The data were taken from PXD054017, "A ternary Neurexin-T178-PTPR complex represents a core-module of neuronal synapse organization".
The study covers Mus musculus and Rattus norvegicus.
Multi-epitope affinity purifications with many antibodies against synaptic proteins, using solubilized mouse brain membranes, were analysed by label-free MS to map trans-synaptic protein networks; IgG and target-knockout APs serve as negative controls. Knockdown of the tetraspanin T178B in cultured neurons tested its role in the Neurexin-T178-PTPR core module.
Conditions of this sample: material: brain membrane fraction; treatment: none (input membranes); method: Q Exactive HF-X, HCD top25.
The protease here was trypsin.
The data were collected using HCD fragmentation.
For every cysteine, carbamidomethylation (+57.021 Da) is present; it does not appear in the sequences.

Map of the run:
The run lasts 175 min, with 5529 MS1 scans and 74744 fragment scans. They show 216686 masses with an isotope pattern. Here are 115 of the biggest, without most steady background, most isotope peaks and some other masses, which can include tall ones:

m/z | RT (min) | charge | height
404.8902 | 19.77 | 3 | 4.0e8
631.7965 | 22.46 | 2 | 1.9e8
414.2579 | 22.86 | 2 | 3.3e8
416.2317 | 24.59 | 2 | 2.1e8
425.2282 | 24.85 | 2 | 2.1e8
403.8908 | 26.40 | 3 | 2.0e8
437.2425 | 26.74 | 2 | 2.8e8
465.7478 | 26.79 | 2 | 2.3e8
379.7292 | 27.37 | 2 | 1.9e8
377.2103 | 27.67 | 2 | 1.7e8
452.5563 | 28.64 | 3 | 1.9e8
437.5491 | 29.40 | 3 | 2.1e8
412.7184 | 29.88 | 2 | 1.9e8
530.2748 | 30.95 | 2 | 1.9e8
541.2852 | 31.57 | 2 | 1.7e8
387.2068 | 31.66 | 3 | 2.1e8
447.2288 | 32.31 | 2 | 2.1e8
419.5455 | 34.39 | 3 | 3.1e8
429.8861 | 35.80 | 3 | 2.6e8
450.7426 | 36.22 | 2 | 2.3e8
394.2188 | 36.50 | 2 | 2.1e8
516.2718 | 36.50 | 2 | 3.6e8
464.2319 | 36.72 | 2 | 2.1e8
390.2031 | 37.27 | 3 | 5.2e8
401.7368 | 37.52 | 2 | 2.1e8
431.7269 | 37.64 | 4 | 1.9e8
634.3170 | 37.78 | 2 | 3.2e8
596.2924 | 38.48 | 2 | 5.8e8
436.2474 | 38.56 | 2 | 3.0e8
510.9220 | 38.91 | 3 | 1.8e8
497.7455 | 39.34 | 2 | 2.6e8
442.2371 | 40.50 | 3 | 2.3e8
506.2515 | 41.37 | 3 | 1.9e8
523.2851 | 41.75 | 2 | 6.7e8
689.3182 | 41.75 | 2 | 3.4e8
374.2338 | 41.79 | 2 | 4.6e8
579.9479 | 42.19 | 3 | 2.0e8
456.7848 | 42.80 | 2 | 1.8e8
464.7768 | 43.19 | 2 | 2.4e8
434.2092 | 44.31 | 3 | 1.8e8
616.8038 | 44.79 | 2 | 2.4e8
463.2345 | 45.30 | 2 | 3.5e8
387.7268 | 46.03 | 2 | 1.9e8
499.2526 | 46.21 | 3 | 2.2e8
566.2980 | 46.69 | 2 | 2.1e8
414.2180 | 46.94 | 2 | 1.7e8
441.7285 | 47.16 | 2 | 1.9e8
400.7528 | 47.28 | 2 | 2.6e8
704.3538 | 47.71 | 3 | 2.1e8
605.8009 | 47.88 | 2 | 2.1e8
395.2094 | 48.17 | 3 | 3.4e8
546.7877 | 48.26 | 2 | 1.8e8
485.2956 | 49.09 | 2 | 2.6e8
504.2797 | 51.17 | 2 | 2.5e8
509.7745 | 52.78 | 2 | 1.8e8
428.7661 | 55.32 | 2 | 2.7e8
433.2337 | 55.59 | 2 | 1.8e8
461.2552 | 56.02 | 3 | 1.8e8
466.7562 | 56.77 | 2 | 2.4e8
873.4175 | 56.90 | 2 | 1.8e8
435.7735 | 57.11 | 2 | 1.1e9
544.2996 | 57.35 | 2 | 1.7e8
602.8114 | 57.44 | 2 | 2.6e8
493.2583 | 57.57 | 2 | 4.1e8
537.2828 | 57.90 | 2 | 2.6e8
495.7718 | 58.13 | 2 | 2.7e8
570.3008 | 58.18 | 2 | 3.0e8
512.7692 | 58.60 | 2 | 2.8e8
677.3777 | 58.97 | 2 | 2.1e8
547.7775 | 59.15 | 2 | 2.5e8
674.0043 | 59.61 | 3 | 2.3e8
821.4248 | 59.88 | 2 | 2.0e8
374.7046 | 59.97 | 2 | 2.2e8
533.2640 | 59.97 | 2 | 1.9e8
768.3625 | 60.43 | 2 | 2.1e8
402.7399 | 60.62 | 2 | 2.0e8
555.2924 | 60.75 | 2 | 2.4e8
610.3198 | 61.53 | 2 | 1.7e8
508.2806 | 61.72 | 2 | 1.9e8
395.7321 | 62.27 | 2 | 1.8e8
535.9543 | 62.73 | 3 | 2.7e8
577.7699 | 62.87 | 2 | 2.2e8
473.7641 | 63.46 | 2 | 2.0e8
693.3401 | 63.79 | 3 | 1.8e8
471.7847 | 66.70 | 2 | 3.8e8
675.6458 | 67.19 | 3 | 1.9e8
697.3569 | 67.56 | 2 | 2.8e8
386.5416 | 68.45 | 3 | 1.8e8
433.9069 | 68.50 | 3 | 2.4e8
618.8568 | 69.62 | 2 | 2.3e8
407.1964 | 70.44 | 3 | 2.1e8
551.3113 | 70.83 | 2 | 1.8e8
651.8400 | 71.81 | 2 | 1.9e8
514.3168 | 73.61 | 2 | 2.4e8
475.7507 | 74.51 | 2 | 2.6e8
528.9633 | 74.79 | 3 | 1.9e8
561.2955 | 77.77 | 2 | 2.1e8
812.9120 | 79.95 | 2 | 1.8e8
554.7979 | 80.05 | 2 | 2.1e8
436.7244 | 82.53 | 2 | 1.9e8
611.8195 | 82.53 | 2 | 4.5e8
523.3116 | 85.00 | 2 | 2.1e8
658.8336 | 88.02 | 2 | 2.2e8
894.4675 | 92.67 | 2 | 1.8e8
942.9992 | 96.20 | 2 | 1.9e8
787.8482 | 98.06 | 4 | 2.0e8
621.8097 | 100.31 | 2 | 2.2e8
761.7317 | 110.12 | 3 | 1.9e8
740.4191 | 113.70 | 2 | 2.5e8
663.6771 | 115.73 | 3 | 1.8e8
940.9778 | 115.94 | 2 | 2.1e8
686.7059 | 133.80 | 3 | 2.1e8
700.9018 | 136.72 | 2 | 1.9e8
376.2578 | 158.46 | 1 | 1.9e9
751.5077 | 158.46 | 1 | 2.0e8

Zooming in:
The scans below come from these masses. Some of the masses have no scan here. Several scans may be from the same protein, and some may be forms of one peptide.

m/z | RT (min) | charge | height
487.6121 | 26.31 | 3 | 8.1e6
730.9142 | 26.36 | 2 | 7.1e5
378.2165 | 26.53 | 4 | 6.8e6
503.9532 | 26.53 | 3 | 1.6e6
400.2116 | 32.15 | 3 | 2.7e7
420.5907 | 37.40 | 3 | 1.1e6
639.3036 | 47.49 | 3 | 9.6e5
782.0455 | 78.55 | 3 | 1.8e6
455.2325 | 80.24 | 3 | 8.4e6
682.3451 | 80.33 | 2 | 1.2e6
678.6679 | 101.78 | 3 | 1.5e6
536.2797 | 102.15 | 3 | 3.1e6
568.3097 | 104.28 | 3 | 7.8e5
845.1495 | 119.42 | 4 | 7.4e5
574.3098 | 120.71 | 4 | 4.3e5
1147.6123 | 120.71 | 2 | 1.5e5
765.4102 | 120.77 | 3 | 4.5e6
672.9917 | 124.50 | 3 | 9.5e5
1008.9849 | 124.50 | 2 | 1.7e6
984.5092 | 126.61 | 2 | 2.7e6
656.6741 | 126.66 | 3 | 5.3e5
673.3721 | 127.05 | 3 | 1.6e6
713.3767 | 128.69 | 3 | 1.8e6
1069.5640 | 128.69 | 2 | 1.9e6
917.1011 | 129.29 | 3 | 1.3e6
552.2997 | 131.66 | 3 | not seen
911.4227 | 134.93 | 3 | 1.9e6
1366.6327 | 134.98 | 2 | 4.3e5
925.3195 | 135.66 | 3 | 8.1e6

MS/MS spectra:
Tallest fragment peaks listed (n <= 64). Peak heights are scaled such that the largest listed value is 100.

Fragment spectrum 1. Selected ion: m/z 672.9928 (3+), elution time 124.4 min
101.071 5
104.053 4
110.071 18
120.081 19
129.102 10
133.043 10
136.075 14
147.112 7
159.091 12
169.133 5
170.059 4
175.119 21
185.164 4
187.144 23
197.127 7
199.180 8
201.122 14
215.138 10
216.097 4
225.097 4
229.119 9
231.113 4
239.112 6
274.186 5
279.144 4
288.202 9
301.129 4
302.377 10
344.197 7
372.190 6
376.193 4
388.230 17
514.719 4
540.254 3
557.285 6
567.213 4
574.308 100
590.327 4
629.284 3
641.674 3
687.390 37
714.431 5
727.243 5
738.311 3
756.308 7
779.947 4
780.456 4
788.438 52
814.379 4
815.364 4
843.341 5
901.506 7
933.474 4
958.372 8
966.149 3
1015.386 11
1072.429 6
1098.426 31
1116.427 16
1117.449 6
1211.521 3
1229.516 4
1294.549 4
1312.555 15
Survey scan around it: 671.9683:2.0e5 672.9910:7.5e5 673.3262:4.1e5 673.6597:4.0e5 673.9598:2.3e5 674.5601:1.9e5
Best hit: (pyro)-QFICSHSDGTLTIWNVR, probability 0.99
Protein: Syntaxin-binding protein 5 (Stxbp5, Q8K400)
Fragment matches: immonium Q 101.07, immonium H 110.07, immonium F 120.08, immonium C(cam) 133.04, immonium W 159.09, y1+ 175.12, int(TL-CO) 187.14, int(TL-H2O) 197.13, int(TL) 215.14, int(SH) 225.10, a2+ 231.11, y2+ 274.19, y4-NH3++ 279.14, int(WN) 301.13, y5++ 344.20, b3+ 372.19, y3+ 388.23, y4-NH3+ 557.29, y4+ 574.31, y5+ 687.39, b6-H2O+ 738.31, b6+ 756.31, y6+ 788.44, y14-H2O++ 814.38, b14++ 815.36, b7+ 843.34, y7+ 901.51, b8+ 958.37, b9+ 1015.39, b10-H2O+ 1098.43, b10+ 1116.43, b10+ isotope 1117.45, b11-H2O+ 1211.52, b11+ 1229.52, b12-H2O+ 1312.56

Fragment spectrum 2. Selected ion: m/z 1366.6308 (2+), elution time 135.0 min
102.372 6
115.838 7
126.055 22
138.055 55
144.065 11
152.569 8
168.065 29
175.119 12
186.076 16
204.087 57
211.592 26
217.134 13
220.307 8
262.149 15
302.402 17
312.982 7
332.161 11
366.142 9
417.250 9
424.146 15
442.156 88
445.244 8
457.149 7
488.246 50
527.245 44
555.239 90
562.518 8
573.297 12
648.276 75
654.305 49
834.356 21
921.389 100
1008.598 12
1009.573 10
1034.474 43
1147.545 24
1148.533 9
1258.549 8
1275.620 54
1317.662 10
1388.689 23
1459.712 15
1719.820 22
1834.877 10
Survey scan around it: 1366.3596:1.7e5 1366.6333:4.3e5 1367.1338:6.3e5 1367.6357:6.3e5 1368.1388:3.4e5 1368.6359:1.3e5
Best hit: (pyro)-QNTDIVDEDPYAIQIISWCPESR, probability 0.99
Protein: Syntaxin-binding protein 5 (Stxbp5, Q8K400)
Fragment matches: y1+ 175.12, y2+ 262.15, int(PYA) 332.16, b4-H2O+ 424.15, b4+ 442.16, int(PYAI) 445.24, int(DEDP) 457.15, y4+ 488.25, a5+ 527.25, b5+ 555.24, int(PYAIQ) 573.30, y5+ 648.28, b6+ 654.31, y6+ 834.36, y7+ 921.39, y8+ 1034.47, y9+ 1147.55, y9+ isotope 1148.53, y10+ 1275.62, y11+ 1388.69, y12+ 1459.71, y14+ 1719.82, y15+ 1834.88

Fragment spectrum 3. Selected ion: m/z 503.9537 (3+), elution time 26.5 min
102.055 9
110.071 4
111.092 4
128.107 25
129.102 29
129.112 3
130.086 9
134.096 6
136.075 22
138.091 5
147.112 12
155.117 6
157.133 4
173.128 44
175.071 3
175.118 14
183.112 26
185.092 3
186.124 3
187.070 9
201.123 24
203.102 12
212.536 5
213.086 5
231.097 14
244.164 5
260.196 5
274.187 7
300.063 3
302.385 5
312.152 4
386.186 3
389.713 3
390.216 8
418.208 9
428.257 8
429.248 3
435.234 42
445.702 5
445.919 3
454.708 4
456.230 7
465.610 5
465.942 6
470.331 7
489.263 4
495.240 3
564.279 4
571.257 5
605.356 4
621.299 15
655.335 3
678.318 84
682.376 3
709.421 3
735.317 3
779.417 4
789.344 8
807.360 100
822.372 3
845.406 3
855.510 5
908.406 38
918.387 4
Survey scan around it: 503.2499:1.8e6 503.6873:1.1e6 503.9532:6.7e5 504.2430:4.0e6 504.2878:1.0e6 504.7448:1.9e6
Best hit: DGKKPEPCKPILK, probability 0.90
Protein: Syntaxin-binding protein 5 (Stxbp5, Q8K400)
Fragment matches: immonium E 102.06, y1-H2O+ 129.10, y1-NH3+ 130.09, y1+ 147.11, y2+ 260.20, y7++ 428.26, b4+ 429.25, y12+++ 465.61, y12+++ isotope 465.94, y4+ 470.33, y10++ 605.36, b6+ 655.34, b12++ 682.38, y7+ 855.51

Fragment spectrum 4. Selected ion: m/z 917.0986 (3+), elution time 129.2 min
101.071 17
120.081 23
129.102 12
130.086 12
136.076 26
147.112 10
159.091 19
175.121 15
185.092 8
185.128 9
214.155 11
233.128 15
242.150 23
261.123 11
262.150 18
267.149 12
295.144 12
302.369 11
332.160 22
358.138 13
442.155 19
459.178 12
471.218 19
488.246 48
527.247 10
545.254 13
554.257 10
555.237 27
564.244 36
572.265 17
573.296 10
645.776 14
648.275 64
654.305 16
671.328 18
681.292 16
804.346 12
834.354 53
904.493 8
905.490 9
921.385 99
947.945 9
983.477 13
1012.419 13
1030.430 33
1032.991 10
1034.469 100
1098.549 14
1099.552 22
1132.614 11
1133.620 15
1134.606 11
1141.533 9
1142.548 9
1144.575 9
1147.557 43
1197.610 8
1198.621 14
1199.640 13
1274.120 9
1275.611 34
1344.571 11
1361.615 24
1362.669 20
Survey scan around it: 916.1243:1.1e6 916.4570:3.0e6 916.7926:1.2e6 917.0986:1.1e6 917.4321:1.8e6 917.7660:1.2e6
Compared with scan 2, the neutral mass is about 17.03 Da heavier. The peaks in common include scan 2's y2+, y4+, y5+, y6+, y7+, y8+, y9+ and y10+. Moved by the same mass: that scan's b4+ to 459.18, b5+ to 572.27, b6+ to 671.33.
Best hit: QNTDIVDEDPYAIQIISWCPESR, probability 0.99
Protein: Syntaxin-binding protein 5 (Stxbp5, Q8K400)
Fragment matches: a1+ 101.07, immonium Y 136.08, immonium W 159.09, y1+ 175.12, int(AI) 185.13, int(IQ-CO) 214.16, int(PY-CO) 233.13, int(IQ) 242.15, int(PY) 261.12, y2+ 262.15, int(PYA) 332.16, b4-NH3+ 442.16, b4+ 459.18, y4-NH3+ 471.22, y4+ 488.25, b5-H2O+ 554.26, b5-NH3+ 555.24, b5+ 572.27, int(PYAIQ) 573.30, y5+ 648.28, b6-NH3+ 654.31, b6+ 671.33, y6+ 834.35, y7+ 921.39, b9-H2O+ 1012.42, b9+ 1030.43, y8+ 1034.47, y9+ 1147.56, y10+ 1275.61

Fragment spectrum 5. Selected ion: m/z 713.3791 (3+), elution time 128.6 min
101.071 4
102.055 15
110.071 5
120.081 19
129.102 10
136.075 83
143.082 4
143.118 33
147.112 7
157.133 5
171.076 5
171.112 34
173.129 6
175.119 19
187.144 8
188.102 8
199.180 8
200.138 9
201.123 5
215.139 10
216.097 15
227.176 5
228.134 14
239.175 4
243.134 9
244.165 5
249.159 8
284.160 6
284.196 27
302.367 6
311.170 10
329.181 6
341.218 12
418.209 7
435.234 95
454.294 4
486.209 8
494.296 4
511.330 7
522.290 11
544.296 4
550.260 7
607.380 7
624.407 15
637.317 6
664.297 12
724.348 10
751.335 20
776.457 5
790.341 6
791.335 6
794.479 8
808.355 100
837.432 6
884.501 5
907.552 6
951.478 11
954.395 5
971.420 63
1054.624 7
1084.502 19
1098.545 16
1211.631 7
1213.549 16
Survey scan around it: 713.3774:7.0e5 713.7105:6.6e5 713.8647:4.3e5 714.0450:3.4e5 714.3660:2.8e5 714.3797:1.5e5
Best hit: AVLLNLSTIELYGSNDPYR, probability 0.99
Protein: Syntaxin-binding protein 5 (Stxbp5, Q8K400)
Fragment matches: immonium E 102.06, immonium Y 136.08, a2+ 143.12, b2+ 171.11, int(LS-CO) 173.13, y1+ 175.12, int(TI-CO) 187.14, int(LL-CO) 199.18, int(LN-CO) 200.14, int(LS) 201.12, int(TI) 215.14, int(LL) 227.18, int(LN) 228.13, int(IE) 243.13, b3+ 284.20, int(LLN) 341.22, y3-NH3+ 418.21, y3+ 435.23, int(LLNL) 454.29, y8++ 486.21, b5-NH3+ 494.30, y4+ 550.26, b6-NH3+ 607.38, b6+ 624.41, y5+ 664.30, y6+ 751.34, y7-H2O+ 790.34, y7-NH3+ 791.34, b8-H2O+ 794.48, y7+ 808.36, b9-H2O+ 907.55, y8-NH3+ 954.40, y8+ 971.42, y9+ 1084.50, y10+ 1213.55

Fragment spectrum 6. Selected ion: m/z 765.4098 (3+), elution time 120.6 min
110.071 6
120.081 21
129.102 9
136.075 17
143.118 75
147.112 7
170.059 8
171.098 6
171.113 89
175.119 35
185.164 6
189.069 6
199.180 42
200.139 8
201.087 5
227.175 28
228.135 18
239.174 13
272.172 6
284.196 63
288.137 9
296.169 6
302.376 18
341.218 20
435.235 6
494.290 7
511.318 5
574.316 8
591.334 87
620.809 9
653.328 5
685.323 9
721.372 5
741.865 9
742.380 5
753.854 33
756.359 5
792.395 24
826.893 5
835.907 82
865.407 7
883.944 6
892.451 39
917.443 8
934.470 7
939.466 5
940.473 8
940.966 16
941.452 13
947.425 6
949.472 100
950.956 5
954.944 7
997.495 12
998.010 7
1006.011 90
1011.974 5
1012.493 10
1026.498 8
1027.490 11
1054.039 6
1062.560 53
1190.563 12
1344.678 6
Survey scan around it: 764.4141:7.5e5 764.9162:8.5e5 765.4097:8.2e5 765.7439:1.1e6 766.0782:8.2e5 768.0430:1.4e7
Against scan 5, the neutral mass is about 156.09 Da heavier. Recurring here: scan 5's b2+, b3+ and y1+. Moved by the same mass: scan 5's y3+ to 591.33 (y4+ here).
Best hit: AVLLNLSTIELYGSNDPYRR, probability 0.99
Protein: Syntaxin-binding protein 5 (Stxbp5, Q8K400)
Fragment matches: immonium Y 136.08, a2+ 143.12, b2+ 171.11, y1+ 175.12, int(LL-CO) 199.18, int(LN-CO) 200.14, int(LL) 227.18, int(LN) 228.14, b3+ 284.20, y4++ 296.17, int(LLN) 341.22, y3+ 494.29, b5+ 511.32, y4-NH3+ 574.32, y4+ 591.33, y10++ 620.81, y11++ 685.32, y12++ 741.87, y13++ 792.40, y14-H2O++ 826.89, y14++ 835.91, y15-NH3++ 883.94, y15++ 892.45, y16-H2O++ 940.47, y16-NH3++ 940.97, y16-NH3++ isotope 941.45, y8-NH3+ 947.43, y16++ 949.47, y17-NH3++ 997.50, y17-NH3++ isotope 998.01, y17++ 1006.01, y18-NH3++ 1054.04, y18++ 1062.56

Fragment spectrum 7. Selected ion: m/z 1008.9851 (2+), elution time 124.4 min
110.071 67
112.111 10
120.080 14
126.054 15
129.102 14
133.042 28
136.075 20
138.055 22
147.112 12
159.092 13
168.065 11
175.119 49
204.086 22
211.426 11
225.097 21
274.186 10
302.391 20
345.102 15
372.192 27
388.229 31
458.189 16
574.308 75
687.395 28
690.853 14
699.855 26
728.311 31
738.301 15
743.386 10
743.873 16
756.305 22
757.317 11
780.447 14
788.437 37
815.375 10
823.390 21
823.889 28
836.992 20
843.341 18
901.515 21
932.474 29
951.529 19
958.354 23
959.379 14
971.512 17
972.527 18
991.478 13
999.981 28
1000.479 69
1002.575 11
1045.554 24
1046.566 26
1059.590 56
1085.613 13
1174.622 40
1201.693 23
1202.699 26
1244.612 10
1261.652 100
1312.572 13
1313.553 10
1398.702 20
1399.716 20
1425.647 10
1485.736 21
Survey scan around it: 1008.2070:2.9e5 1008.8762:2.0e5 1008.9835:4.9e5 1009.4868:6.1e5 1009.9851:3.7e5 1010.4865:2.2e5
Same neutral mass as scan 1, at another charge and at about the same time. Recurring here: scan 1's b14++, y1+, y2+, y3+, y4+, y5+, y6+ and y7+.
Best hit: (pyro)-QFICSHSDGTLTIWNVR, probability 0.99
Protein: Syntaxin-binding protein 5 (Stxbp5, Q8K400)
Fragment matches: immonium H 110.07, immonium F 120.08, immonium C(cam) 133.04, immonium W 159.09, y1+ 175.12, int(SH) 225.10, y2+ 274.19, b3+ 372.19, y3+ 388.23, y4+ 574.31, y5+ 687.40, y12-H2O++ 690.85, y12++ 699.86, a6+ 728.31, b6-H2O+ 738.30, y13++ 743.39, b6+ 756.31, b6+ isotope 757.32, y6+ 788.44, b14++ 815.38, y14++ 823.39, y14++ isotope 823.89, b7+ 843.34, y7+ 901.52, b8+ 958.35, prec-H2O++ 999.98, prec-NH3++ 1000.48, y8+ 1002.58, y9+ 1059.59, y10+ 1174.62, y11-NH3+ 1244.61, y11+ 1261.65, b12-H2O+ 1312.57, b12-NH3+ 1313.55, y12+ 1398.70, y12+ isotope 1399.72, b13-H2O+ 1425.65, y13+ 1485.74

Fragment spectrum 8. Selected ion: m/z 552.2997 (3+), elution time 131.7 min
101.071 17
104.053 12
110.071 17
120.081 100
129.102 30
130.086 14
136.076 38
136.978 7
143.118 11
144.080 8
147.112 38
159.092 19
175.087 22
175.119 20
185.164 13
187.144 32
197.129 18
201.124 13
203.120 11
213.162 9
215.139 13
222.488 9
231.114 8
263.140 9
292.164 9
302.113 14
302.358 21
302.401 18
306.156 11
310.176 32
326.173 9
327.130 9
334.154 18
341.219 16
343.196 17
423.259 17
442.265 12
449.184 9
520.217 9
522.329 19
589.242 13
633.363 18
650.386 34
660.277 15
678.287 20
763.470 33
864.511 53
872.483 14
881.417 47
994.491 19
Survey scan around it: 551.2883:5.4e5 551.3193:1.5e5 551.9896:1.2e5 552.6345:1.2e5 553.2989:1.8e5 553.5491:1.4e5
Best hit: FWDASAITLQVLYK, probability 0.99
Protein: Syntaxin-binding protein 5 (Stxbp5, Q8K400)
Fragment matches: immonium Q 101.07, immonium F 120.08, y1-H2O+ 129.10, y1-NH3+ 130.09, immonium Y 136.08, y1+ 147.11, immonium W 159.09, int(VL-CO) 185.16, int(IT-CO) 187.14, int(IT-H2O) 197.13, int(VL) 213.16, int(IT) 215.14, y2-H2O+ 292.16, int(WD) 302.11, a2+ 306.16, y2+ 310.18, b2+ 334.15, int(LQV) 341.22, int(TLQ) 343.20, y3+ 423.26, int(TLQV) 442.27, b3+ 449.18, b4+ 520.22, y4+ 522.33, b5-H2O+ 589.24, y5-NH3+ 633.36, y5+ 650.39, b6-H2O+ 660.28, b6+ 678.29, y6+ 763.47, y7+ 864.51

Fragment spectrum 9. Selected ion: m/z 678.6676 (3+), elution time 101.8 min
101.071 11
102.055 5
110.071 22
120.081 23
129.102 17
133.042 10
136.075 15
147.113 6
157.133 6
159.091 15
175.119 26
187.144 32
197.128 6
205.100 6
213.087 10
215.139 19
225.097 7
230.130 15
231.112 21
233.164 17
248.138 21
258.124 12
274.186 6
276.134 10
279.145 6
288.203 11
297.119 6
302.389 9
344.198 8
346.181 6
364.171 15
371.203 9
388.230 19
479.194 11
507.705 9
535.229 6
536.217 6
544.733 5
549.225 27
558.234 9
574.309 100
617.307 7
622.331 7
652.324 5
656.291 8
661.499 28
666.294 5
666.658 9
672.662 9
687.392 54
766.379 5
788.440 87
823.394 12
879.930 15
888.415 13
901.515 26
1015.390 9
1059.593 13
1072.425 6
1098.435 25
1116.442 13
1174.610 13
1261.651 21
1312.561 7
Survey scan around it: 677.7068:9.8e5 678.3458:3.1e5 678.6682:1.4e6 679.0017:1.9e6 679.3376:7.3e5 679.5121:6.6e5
Relative to scan 1, this peptide measures about 17.02 Da heavier. The peaks in common include that scan's y1+, y2+, y3+, y4+, y5+, y5++, y6+ and y7+.
Best hit: QFICSHSDGTLTIWNVR, probability 0.99
Protein: Syntaxin-binding protein 5 (Stxbp5, Q8K400)
Fragment matches: a1+ 101.07, immonium H 110.07, immonium F 120.08, immonium C(cam) 133.04, immonium W 159.09, y1+ 175.12, int(TL-CO) 187.14, int(TL-H2O) 197.13, int(TL) 215.14, int(SH) 225.10, a2+ 248.14, b2-H2O+ 258.12, y2+ 274.19, b2+ 276.13, y4-NH3++ 279.15, y5++ 344.20, b3-H2O+ 371.20, y3+ 388.23, b8-H2O++ 479.19, b9-H2O++ 507.71, b10-H2O++ 558.23, y4+ 574.31, prec-H2O+++ 672.66, y5+ 687.39, y6+ 788.44, y14++ 823.39, y15++ 879.93, y7+ 901.52, b9-NH3+ 1015.39, y9+ 1059.59, b10-NH3+ 1116.44, y10+ 1174.61, y11+ 1261.65

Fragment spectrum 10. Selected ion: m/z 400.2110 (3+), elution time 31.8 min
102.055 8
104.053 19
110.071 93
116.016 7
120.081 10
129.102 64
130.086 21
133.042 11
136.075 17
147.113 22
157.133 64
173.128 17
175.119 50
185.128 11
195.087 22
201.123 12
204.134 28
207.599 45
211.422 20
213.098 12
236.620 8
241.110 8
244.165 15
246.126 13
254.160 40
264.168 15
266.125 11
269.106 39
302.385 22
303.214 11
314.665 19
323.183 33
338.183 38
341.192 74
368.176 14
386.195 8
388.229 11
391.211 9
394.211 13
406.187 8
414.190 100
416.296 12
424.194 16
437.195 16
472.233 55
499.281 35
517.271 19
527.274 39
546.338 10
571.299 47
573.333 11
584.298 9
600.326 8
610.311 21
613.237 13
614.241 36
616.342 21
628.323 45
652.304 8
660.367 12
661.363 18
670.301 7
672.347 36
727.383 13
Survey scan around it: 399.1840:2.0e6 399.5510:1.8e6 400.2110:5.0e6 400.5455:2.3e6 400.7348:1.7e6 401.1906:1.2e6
Best hit: RPCLTVMHGK, probability 0.99
Protein: Syntaxin-binding protein 5 (Stxbp5, Q8K400)
Fragment matches: immonium M 104.05, immonium H 110.07, y1-H2O+ 129.10, y1-NH3+ 130.09, immonium C(cam) 133.04, y1+ 147.11, int(TV-CO) 173.13, int(HG) 195.09, int(TV) 201.12, y2+ 204.13, b3++ 207.60, y4++ 236.62, int(MH-CO) 241.11, b2+ 254.16, int(MH) 269.11, b5++ 314.67, y3-H2O+ 323.18, y3+ 341.19, int(VMH) 368.18, a3+ 386.20, prec-H2O+++ 394.21, b3+ 414.19, y4+ 472.23, a4+ 499.28, b4+ 527.27, y5+ 571.30, a5+ 600.33, b5-H2O+ 610.31, b5+ 628.32, y6+ 672.35, b6+ 727.38

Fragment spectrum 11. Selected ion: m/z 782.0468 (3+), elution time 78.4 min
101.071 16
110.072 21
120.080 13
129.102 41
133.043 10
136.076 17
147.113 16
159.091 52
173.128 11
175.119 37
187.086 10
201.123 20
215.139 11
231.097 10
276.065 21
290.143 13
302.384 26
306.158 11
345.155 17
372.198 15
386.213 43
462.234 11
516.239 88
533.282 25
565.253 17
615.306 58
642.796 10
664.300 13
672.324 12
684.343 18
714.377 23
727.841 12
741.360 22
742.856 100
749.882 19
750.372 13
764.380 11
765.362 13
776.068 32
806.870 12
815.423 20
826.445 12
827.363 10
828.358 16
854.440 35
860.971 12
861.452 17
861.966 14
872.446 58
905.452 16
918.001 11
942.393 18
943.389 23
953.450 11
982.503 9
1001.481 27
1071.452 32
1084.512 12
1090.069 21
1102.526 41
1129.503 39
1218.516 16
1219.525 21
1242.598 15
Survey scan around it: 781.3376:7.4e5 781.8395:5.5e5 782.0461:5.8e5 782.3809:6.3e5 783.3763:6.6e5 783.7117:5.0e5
Best hit: SRQPSGAGLCDITEGTVVPEDR, probability 0.99
Protein: Syntaxin-binding protein 5 (Stxbp5, Q8K400)
Fragment matches: immonium Q 101.07, immonium C(cam) 133.04, int(TV-CO) 173.13, y1+ 175.12, int(TV) 201.12, int(IT) 215.14, int(TE) 231.10, int(CD) 276.07, y2+ 290.14, b3+ 372.20, y4+ 516.24, b11++ 565.25, y5+ 615.31, b13++ 672.32, b7+ 684.34, y6+ 714.38, b14-H2O++ 727.84, b8+ 741.36, b15++ 765.36, b16-H2O++ 806.87, y7+ 815.42, a9+ 826.45, b9+ 854.44, y8+ 872.45, y9+ 1001.48, y10-H2O+ 1084.51, y10+ 1102.53, b11+ 1129.50, b12+ 1242.60

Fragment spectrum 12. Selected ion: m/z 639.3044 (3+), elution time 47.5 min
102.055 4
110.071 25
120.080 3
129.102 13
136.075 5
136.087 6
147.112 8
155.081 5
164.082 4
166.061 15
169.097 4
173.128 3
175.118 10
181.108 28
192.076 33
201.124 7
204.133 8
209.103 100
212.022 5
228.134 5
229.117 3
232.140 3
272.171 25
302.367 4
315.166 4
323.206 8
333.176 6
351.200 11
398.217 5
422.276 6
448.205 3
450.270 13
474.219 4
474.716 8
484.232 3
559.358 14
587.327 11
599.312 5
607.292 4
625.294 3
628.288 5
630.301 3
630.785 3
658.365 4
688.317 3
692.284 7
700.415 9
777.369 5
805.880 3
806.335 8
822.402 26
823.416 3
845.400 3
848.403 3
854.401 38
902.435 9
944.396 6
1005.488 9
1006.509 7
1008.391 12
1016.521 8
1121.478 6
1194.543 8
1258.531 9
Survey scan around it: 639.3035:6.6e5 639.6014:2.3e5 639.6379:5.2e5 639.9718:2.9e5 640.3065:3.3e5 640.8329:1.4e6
Best hit: AHPGPVVHISDNPM(ox)DEGK, probability 0.99
Protein: Syntaxin-binding protein 5 (Stxbp5, Q8K400)
Fragment matches: immonium E 102.06, immonium H 110.07, y1-H2O+ 129.10, y1+ 147.11, int(PG) 155.08, int(IS-CO) 173.13, a2+ 181.11, int(IS) 201.12, y2+ 204.13, b2+ 209.10, y3-H2O+ 315.17, y3+ 333.18, int(PGPV) 351.20, b8++ 398.22, y4+ 448.21, int(PGPVV) 450.27, int(PGPVVH) 587.33, y6-CH4SO+ 628.29, b7+ 658.37, y6+ 692.28, y14++ 777.37, y15++ 805.88, y7+ 806.34, y16-CH4SO++ 822.40, y16-H2O++ 845.40, y16++ 854.40, y9-CH4SO+ 944.40, y9+ 1008.39, y10+ 1121.48, y11-CH4SO+ 1194.54, y11+ 1258.53

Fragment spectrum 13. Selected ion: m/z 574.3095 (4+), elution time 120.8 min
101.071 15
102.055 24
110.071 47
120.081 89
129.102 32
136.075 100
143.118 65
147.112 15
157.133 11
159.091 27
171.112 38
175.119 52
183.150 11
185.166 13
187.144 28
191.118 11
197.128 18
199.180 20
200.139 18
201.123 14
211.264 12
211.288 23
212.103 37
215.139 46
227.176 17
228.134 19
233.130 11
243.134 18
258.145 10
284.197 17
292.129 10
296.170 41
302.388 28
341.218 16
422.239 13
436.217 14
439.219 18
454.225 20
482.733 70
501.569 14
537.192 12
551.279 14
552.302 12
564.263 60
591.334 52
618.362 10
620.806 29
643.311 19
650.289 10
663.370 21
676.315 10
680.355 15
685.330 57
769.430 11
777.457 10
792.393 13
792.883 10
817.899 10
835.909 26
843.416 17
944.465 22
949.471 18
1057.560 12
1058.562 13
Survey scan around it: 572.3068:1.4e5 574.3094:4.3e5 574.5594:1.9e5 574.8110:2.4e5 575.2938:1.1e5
The same neutral mass as scan 6, at another charge and at about the same time. The peaks in common include that scan's y1+, y4+, y4++, y10++, y11++, y13++, y14++ and y16++.
Best hit: AVLLNLSTIELYGSNDPYRR, probability 0.99
Protein: Syntaxin-binding protein 5 (Stxbp5, Q8K400)
Fragment matches: immonium E 102.06, immonium Y 136.08, a2+ 143.12, b2+ 171.11, y1+ 175.12, int(TI-CO) 187.14, int(TI-H2O) 197.13, int(LL-CO) 199.18, int(LN-CO) 200.14, int(LS) 201.12, int(TI) 215.14, int(LL) 227.18, int(LN) 228.13, int(IE) 243.13, b3+ 284.20, y4++ 296.17, int(LLN) 341.22, y7++ 454.23, y8++ 482.73, y9++ 564.26, y4+ 591.33, y10++ 620.81, y11++ 685.33, y13++ 792.39, y13++ isotope 792.88, y14++ 835.91, y16++ 949.47

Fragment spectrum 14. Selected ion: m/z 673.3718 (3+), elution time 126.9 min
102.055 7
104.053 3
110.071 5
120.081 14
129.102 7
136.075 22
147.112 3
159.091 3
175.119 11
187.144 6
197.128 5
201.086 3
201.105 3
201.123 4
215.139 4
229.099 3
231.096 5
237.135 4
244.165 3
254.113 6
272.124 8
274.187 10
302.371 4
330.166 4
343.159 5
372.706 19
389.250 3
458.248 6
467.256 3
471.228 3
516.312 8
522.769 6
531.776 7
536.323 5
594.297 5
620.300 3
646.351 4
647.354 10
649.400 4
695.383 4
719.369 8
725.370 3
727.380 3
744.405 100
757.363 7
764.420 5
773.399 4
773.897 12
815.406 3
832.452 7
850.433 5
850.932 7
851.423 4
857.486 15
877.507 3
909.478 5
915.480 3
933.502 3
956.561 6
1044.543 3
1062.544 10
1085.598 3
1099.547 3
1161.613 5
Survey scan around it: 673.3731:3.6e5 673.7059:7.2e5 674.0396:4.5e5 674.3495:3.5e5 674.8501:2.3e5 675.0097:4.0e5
Best hit: FSKQEVLTEVIPMLEVR, probability 0.99
Protein: Syntaxin-binding protein 5 (Stxbp5, Q8K400)
Fragment matches: immonium E 102.06, immonium M 104.05, immonium F 120.08, y1+ 175.12, int(LT-CO) 187.14, int(LT-H2O) 197.13, int(PM-CO) 201.11, int(LT) 215.14, int(PM) 229.10, int(TE) 231.10, y2+ 274.19, int(TEV) 330.17, y6++ 372.71, b8-H2O++ 458.25, b8++ 467.26, int(PMLE) 471.23, y4+ 516.31, b9-H2O++ 522.77, b9++ 531.78, b5+ 620.30, y5+ 647.35, b6+ 719.37, y6-NH3+ 727.38, y6+ 744.41, y13++ 764.42, b7+ 832.45, y7+ 857.49, b8+ 933.50, y8+ 956.56, b9-H2O+ 1044.54, b9+ 1062.54, y9+ 1085.60, b10+ 1161.61

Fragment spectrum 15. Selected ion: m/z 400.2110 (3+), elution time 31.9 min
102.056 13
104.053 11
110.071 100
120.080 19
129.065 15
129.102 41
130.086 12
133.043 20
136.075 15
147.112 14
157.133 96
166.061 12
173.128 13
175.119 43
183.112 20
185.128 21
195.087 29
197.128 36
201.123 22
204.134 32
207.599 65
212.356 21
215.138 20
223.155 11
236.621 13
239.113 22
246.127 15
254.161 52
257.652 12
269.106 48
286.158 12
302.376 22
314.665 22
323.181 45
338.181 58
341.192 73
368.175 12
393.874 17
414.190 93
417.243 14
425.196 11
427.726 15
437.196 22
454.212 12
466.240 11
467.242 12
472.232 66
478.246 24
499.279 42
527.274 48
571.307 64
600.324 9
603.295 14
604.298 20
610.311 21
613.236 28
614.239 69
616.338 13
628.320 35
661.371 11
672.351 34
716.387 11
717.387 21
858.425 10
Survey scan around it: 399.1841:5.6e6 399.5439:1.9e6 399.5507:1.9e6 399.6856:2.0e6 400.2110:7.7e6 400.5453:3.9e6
The same precursor as scan 10 and at about the same time. The peaks in common include scan 10's b5+, b5++, y1+, y2+, y3+, y4+, y4++ and y6+.
Best hit: RPCLTVMHGK, probability 0.99
Protein: Syntaxin-binding protein 5 (Stxbp5, Q8K400)
Fragment matches: immonium M 104.05, immonium H 110.07, y1-H2O+ 129.10, y1-NH3+ 130.09, immonium C(cam) 133.04, y1+ 147.11, int(TV-CO) 173.13, int(TV-H2O) 183.11, int(HG) 195.09, int(LT-H2O) 197.13, int(TV) 201.12, y2+ 204.13, b3++ 207.60, int(LT) 215.14, y4++ 236.62, b2+ 254.16, int(MH) 269.11, b5++ 314.67, y3-H2O+ 323.18, y3+ 341.19, int(VMH) 368.18, b3+ 414.19, int(VMHG) 425.20, y4+ 472.23, a4+ 499.28, b4+ 527.27, a5+ 600.32, b5-H2O+ 610.31, b5+ 628.32, y6+ 672.35, b7+ 858.43

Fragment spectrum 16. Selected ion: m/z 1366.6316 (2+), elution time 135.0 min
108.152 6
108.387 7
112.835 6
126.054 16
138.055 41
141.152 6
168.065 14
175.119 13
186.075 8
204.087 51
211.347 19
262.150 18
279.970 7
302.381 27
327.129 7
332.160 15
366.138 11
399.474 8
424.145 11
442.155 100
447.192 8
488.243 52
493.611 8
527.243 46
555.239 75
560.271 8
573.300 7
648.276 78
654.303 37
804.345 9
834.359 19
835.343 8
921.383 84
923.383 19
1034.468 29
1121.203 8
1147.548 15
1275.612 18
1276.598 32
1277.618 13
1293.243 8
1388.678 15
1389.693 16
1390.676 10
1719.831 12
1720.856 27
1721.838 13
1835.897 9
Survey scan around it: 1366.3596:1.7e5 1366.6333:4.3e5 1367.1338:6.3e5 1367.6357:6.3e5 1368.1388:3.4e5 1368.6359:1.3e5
Same precursor as scan 2 and at about the same time. Shared peaks include that scan's y5+, y6+, y7+, y8+, y9+, y10+, y11+ and y14+.
Best hit: (pyro)-QNTDIVDEDPYAIQIISWCPESR, probability 0.99
Protein: Syntaxin-binding protein 5 (Stxbp5, Q8K400)
Fragment matches: y1+ 175.12, y2+ 262.15, b3+ 327.13, int(PYA) 332.16, b4-H2O+ 424.15, b4+ 442.16, int(DPYA) 447.19, y4+ 488.24, a5+ 527.24, b5+ 555.24, int(PYAIQ) 573.30, y5+ 648.28, b6+ 654.30, y6+ 834.36, y7+ 921.38, y8+ 1034.47, y9+ 1147.55, y10+ 1275.61, y11+ 1388.68, y11+ isotope 1389.69, y11+ 2nd isotope 1390.68, y14+ 1719.83

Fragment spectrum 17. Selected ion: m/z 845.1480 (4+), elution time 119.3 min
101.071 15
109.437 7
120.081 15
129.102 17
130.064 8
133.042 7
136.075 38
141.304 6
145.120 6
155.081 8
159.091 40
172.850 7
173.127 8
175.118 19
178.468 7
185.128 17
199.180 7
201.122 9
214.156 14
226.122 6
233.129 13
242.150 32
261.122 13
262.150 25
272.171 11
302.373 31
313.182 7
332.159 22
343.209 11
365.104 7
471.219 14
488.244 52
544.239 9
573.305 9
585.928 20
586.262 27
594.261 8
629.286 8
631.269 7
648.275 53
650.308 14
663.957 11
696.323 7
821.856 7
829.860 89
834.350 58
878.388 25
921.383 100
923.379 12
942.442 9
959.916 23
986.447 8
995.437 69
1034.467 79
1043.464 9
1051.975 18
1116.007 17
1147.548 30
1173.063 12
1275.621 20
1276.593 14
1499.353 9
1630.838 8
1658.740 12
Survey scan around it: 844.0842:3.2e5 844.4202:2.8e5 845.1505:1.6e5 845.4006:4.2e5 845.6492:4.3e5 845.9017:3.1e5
Compared with scan 4, this peptide measures about 628.29 Da heavier. Recurring here: scan 4's y2+, y4+, y5+, y6+, y7+, y8+, y9+ and y10+.
Best hit: NKDDRQNTDIVDEDPYAIQIISWCPESR, probability 0.99
Protein: Syntaxin-binding protein 5 (Stxbp5, Q8K400)
Fragment matches: immonium Q 101.07, immonium C(cam) 133.04, immonium Y 136.08, immonium W 159.09, int(IS-CO) 173.13, y1+ 175.12, int(AI) 185.13, int(IS) 201.12, int(IQ-CO) 214.16, int(PY-CO) 233.13, int(IQ) 242.15, int(PY) 261.12, y2+ 262.15, int(AIQ) 313.18, int(PYA) 332.16, y4-NH3+ 471.22, y4+ 488.24, b9++ 544.24, int(PYAIQ) 573.31, b15+++ 585.93, b15+++ isotope 586.26, y5+ 648.28, b11++ 650.31, b17+++ 663.96, b14++ 829.86, y6+ 834.35, b15++ 878.39, y7+ 921.38, b16++ 959.92, b17++ 995.44, y8+ 1034.47, b18-NH3++ 1043.46, b18++ 1051.98, b19++ 1116.01, y9+ 1147.55, y10+ 1275.62

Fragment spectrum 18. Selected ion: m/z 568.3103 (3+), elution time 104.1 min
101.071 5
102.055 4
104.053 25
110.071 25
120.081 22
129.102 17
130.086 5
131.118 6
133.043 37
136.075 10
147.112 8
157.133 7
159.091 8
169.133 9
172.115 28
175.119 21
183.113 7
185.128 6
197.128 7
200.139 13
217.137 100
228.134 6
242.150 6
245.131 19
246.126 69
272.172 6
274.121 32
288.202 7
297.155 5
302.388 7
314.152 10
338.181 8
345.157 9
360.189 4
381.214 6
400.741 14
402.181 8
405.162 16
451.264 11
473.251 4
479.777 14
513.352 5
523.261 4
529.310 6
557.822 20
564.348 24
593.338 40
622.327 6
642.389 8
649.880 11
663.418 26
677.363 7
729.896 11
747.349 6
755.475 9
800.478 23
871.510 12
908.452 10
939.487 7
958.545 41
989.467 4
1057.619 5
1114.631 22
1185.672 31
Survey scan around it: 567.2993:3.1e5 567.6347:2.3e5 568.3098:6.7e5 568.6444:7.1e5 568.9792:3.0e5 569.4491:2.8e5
Best hit: MLCIAGVSAHVIIYR, probability 0.99
Protein: Syntaxin-binding protein 5 (Stxbp5, Q8K400)
Fragment matches: immonium M 104.05, immonium H 110.07, immonium C(cam) 133.04, immonium Y 136.08, int(IA-CO) 157.13, y1+ 175.12, int(IA) 185.13, a2+ 217.14, int(AGV) 228.13, int(IAG) 242.15, b2+ 245.13, int(LC-CO) 246.13, int(LC) 274.12, y2+ 338.18, int(CIA) 345.16, y6++ 400.74, int(CIAG) 402.18, b3+ 405.16, y3+ 451.26, y8++ 479.78, y9++ 529.31, y10++ 557.82, y4+ 564.35, y11++ 593.34, y12++ 649.88, y5+ 663.42, y13++ 729.90, y6+ 800.48, y7+ 871.51, y8+ 958.55, y9+ 1057.62, y10+ 1114.63, y11+ 1185.67

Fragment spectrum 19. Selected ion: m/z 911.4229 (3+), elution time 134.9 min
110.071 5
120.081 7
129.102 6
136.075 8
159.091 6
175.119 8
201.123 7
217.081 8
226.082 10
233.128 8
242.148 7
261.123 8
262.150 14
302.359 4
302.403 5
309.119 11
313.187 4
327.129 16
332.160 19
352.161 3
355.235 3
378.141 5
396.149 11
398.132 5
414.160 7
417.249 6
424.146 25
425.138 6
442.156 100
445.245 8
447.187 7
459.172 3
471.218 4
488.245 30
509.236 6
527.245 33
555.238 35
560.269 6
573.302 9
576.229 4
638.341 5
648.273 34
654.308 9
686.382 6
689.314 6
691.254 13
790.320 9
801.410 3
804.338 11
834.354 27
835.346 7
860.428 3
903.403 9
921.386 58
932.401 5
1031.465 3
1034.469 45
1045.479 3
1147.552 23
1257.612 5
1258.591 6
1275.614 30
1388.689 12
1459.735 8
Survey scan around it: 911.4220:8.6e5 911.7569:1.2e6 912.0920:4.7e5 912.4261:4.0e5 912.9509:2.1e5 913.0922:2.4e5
Same neutral mass as scan 2, in a different charge state and at about the same time. The peaks in common include that scan's y5+, y6+, y7+, y8+, y9+, y10+, y11+ and y12+.
Best hit: (pyro)-QNTDIVDEDPYAIQIISWCPESR, probability 0.99
Protein: Syntaxin-binding protein 5 (Stxbp5, Q8K400)
Fragment matches: immonium Y 136.08, immonium W 159.09, y1+ 175.12, int(IS) 201.12, int(TD) 217.08, b2+ 226.08, int(PY-CO) 233.13, int(IQ) 242.15, int(PY) 261.12, y2+ 262.15, b3-H2O+ 309.12, int(AIQ) 313.19, b3+ 327.13, int(PYA) 332.16, int(IQI) 355.24, a4+ 414.16, b4-H2O+ 424.15, b4+ 442.16, int(PYAI) 445.25, int(DPYA) 447.19, int(VDED) 459.17, y4-NH3+ 471.22, y4+ 488.25, a5+ 527.25, b5+ 555.24, int(PYAIQ) 573.30, y5+ 648.27, b6+ 654.31, int(PYAIQI) 686.38, y6+ 834.35, y6+ isotope 835.35, y14++ 860.43, y7+ 921.39, y17-NH3++ 1031.47, y8+ 1034.47, y9+ 1147.55, y10-H2O+ 1257.61, y10-NH3+ 1258.59, y10+ 1275.61, y11+ 1388.69, y12+ 1459.74

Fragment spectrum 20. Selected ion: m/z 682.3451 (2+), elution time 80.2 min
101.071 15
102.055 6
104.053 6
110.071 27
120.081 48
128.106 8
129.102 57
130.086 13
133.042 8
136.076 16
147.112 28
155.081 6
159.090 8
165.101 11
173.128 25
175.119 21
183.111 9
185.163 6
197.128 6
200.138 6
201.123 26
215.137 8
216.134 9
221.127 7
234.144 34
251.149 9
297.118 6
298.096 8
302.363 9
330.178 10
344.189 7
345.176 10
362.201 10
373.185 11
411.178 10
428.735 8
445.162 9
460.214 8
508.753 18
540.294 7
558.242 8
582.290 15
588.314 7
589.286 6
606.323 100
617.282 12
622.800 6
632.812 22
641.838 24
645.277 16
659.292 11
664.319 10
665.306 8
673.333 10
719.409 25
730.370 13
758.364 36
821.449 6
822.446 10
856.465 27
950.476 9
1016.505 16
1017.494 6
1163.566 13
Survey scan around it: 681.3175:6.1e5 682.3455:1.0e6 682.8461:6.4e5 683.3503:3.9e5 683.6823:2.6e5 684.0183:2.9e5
Best hit: VTFCHLPFQSK, probability 0.99
Protein: Syntaxin-binding protein 5 (Stxbp5, Q8K400)
Fragment matches: immonium Q 101.07, immonium H 110.07, immonium F 120.08, y1-H2O+ 129.10, y1-NH3+ 130.09, immonium C(cam) 133.04, y1+ 147.11, a2+ 173.13, b2-H2O+ 183.11, b2+ 201.12, y2-H2O+ 216.13, y2+ 234.14, int(HL) 251.15, int(CH) 298.10, b3-H2O+ 330.18, y3-H2O+ 344.19, y3-NH3+ 345.18, y3+ 362.20, int(PFQ) 373.19, int(CHL) 411.18, y7++ 428.74, int(FCH) 445.16, int(PFQS) 460.21, y8++ 508.75, int(FCHL) 558.24, y9++ 582.29, y5-H2O+ 588.31, y5+ 606.32, a5+ 617.28, y10++ 632.81, b5+ 645.28, prec-H2O++ 673.33, y6+ 719.41, a6+ 730.37, b6+ 758.36, y7+ 856.47, y8+ 1016.51, y8+ isotope 1017.49, y9+ 1163.57

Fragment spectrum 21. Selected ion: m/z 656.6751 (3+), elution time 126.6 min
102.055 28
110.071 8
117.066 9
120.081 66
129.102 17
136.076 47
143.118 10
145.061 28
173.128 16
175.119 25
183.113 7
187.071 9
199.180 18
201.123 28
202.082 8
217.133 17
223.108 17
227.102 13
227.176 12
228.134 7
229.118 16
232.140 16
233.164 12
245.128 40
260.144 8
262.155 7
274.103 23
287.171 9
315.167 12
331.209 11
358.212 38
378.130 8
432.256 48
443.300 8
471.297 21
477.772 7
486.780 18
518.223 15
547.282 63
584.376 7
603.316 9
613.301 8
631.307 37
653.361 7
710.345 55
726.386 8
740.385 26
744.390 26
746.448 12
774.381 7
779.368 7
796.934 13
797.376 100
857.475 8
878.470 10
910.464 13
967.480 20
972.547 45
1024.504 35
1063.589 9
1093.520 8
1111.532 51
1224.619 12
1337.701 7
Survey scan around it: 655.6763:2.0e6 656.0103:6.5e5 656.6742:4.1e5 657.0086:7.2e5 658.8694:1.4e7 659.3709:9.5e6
Best hit: SGEPFIILSGGLSYDTVGR, probability 0.99
Protein: Syntaxin-binding protein 5 (Stxbp5, Q8K400)
Fragment matches: immonium E 102.06, a2+ 117.07, immonium F 120.08, immonium Y 136.08, b2+ 145.06, int(LS-CO) 173.13, y1+ 175.12, int(LS-H2O) 183.11, int(GE) 187.07, int(II-CO) 199.18, int(LS) 201.12, int(SGG) 202.08, int(PF-CO) 217.13, int(EP) 227.10, int(II) 227.18, int(GGL) 228.13, y2+ 232.14, int(PF) 245.13, b3+ 274.10, int(LSGG) 315.17, y3+ 331.21, int(PFI) 358.21, y4+ 432.26, int(PFII) 471.30, b5+ 518.22, y5+ 547.28, int(PFIIL) 584.38, a6+ 603.32, b6-H2O+ 613.30, b6+ 631.31, y6+ 710.35, b7-H2O+ 726.39, b7+ 744.39, y7-H2O+ 779.37, y7+ 797.38, b8+ 857.48, y8+ 910.46, y9+ 967.48, y10+ 1024.50, y11-H2O+ 1093.52, y11+ 1111.53, y12+ 1224.62, y13+ 1337.70

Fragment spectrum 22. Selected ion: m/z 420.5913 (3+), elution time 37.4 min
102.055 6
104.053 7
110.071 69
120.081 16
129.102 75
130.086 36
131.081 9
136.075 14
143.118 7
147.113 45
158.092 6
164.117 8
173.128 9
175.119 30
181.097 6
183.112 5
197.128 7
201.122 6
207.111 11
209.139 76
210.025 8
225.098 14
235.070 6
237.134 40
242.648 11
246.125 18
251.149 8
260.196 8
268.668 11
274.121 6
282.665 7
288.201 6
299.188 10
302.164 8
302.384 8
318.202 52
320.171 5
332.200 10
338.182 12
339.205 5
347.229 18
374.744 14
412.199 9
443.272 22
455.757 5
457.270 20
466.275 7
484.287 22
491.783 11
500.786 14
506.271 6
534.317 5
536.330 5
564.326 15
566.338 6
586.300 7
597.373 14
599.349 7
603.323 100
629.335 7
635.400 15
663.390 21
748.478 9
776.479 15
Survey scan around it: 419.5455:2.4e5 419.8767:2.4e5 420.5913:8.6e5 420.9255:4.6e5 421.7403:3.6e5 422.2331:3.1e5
Best hit: (pyro)-QKRPAVLHSLK, probability 0.99
Protein: Syntaxin-binding protein 5 (Stxbp5, Q8K400)
Fragment matches: immonium H 110.07, y1-H2O+ 129.10, y1-NH3+ 130.09, y1+ 147.11, y4++ 242.65, y2+ 260.20, b5++ 282.67, y5++ 299.19, int(LHS-H2O) 320.17, b6++ 332.20, int(LHS) 338.18, y3+ 347.23, b8++ 457.27, y4-H2O+ 466.28, y4+ 484.29, b9-H2O++ 491.78, b9++ 500.79, a5+ 536.33, b5+ 564.33, y5+ 597.37, a6+ 635.40, b6+ 663.39, a7+ 748.48, b7+ 776.48

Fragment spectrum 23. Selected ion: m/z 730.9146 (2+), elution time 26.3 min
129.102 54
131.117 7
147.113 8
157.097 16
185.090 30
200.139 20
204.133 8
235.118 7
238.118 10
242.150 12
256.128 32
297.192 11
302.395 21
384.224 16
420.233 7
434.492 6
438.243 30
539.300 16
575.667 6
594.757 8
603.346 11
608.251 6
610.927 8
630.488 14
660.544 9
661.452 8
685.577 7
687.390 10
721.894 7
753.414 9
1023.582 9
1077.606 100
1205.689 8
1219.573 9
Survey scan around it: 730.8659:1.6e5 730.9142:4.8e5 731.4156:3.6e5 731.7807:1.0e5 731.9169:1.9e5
Best hit: SPAKPVQTITPHGK, probability 0.99
Protein: Syntaxin-binding protein 5 (Stxbp5, Q8K400)
Fragment matches: y1-H2O+ 129.10, y1+ 147.11, a2+ 157.10, b2+ 185.09, int(AK) 200.14, y2+ 204.13, int(PH) 235.12, b3-H2O+ 238.12, b3+ 256.13, int(PAK) 297.19, b4+ 384.22, y4-H2O+ 420.23, y4+ 438.24, y5+ 539.30, y11++ 603.35, y13++ 687.39, prec-H2O++ 721.89, y7+ 753.41, b10+ 1023.58, y10+ 1077.61, y11+ 1205.69

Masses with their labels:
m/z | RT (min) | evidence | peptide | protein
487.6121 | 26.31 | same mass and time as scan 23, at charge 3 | SPAKPVQTITPHGK | Stxbp5
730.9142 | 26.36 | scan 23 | SPAKPVQTITPHGK | Stxbp5
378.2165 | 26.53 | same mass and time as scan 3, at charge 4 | DGKKPEPCKPILK | Stxbp5
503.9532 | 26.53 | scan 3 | DGKKPEPCKPILK | Stxbp5
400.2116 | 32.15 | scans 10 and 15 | RPCLTVMHGK | Stxbp5
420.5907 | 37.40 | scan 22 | (pyro)-QKRPAVLHSLK | Stxbp5
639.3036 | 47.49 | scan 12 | AHPGPVVHISDNPM(ox)DEGK | Stxbp5
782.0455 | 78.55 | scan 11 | SRQPSGAGLCDITEGTVVPEDR | Stxbp5
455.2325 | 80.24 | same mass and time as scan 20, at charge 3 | VTFCHLPFQSK | Stxbp5
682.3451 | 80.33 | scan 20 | VTFCHLPFQSK | Stxbp5
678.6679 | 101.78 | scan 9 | QFICSHSDGTLTIWNVR | Stxbp5
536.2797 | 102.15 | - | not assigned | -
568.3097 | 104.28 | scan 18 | MLCIAGVSAHVIIYR | Stxbp5
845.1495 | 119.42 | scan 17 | NKDDRQNTDIVDEDPYAIQIISWCPESR | Stxbp5
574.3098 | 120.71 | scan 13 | AVLLNLSTIELYGSNDPYRR | Stxbp5
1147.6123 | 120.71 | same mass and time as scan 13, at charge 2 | AVLLNLSTIELYGSNDPYRR | Stxbp5
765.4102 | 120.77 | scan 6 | AVLLNLSTIELYGSNDPYRR | Stxbp5
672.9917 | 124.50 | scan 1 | (pyro)-QFICSHSDGTLTIWNVR | Stxbp5
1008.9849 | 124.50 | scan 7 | (pyro)-QFICSHSDGTLTIWNVR | Stxbp5
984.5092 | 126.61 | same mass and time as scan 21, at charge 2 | SGEPFIILSGGLSYDTVGR | Stxbp5
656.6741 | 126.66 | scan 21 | SGEPFIILSGGLSYDTVGR | Stxbp5
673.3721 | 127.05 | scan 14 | FSKQEVLTEVIPMLEVR | Stxbp5
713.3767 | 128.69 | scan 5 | AVLLNLSTIELYGSNDPYR | Stxbp5
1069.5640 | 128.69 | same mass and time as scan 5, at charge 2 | AVLLNLSTIELYGSNDPYR | Stxbp5
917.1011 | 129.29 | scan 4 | QNTDIVDEDPYAIQIISWCPESR | Stxbp5
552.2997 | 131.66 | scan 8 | FWDASAITLQVLYK | Stxbp5
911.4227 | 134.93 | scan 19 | (pyro)-QNTDIVDEDPYAIQIISWCPESR | Stxbp5
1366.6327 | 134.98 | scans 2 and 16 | (pyro)-QNTDIVDEDPYAIQIISWCPESR | Stxbp5
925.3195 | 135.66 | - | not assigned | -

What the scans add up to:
- Scans 1, 2, 3, 4, 5, 6, 7, 8, 9, 10, 11, 12, 13, 14, 15, 16, 17, 18, 19, 20, 21, 22 and 23: 16 peptides of Syntaxin-binding protein 5 (Stxbp5, Q8K400). These scans cover residues 130-140, 146-156, 194-211, 252-282, 286-298, 306-334, 463-476, 488-547, 662-681 and 689-710 of its 1152 residues.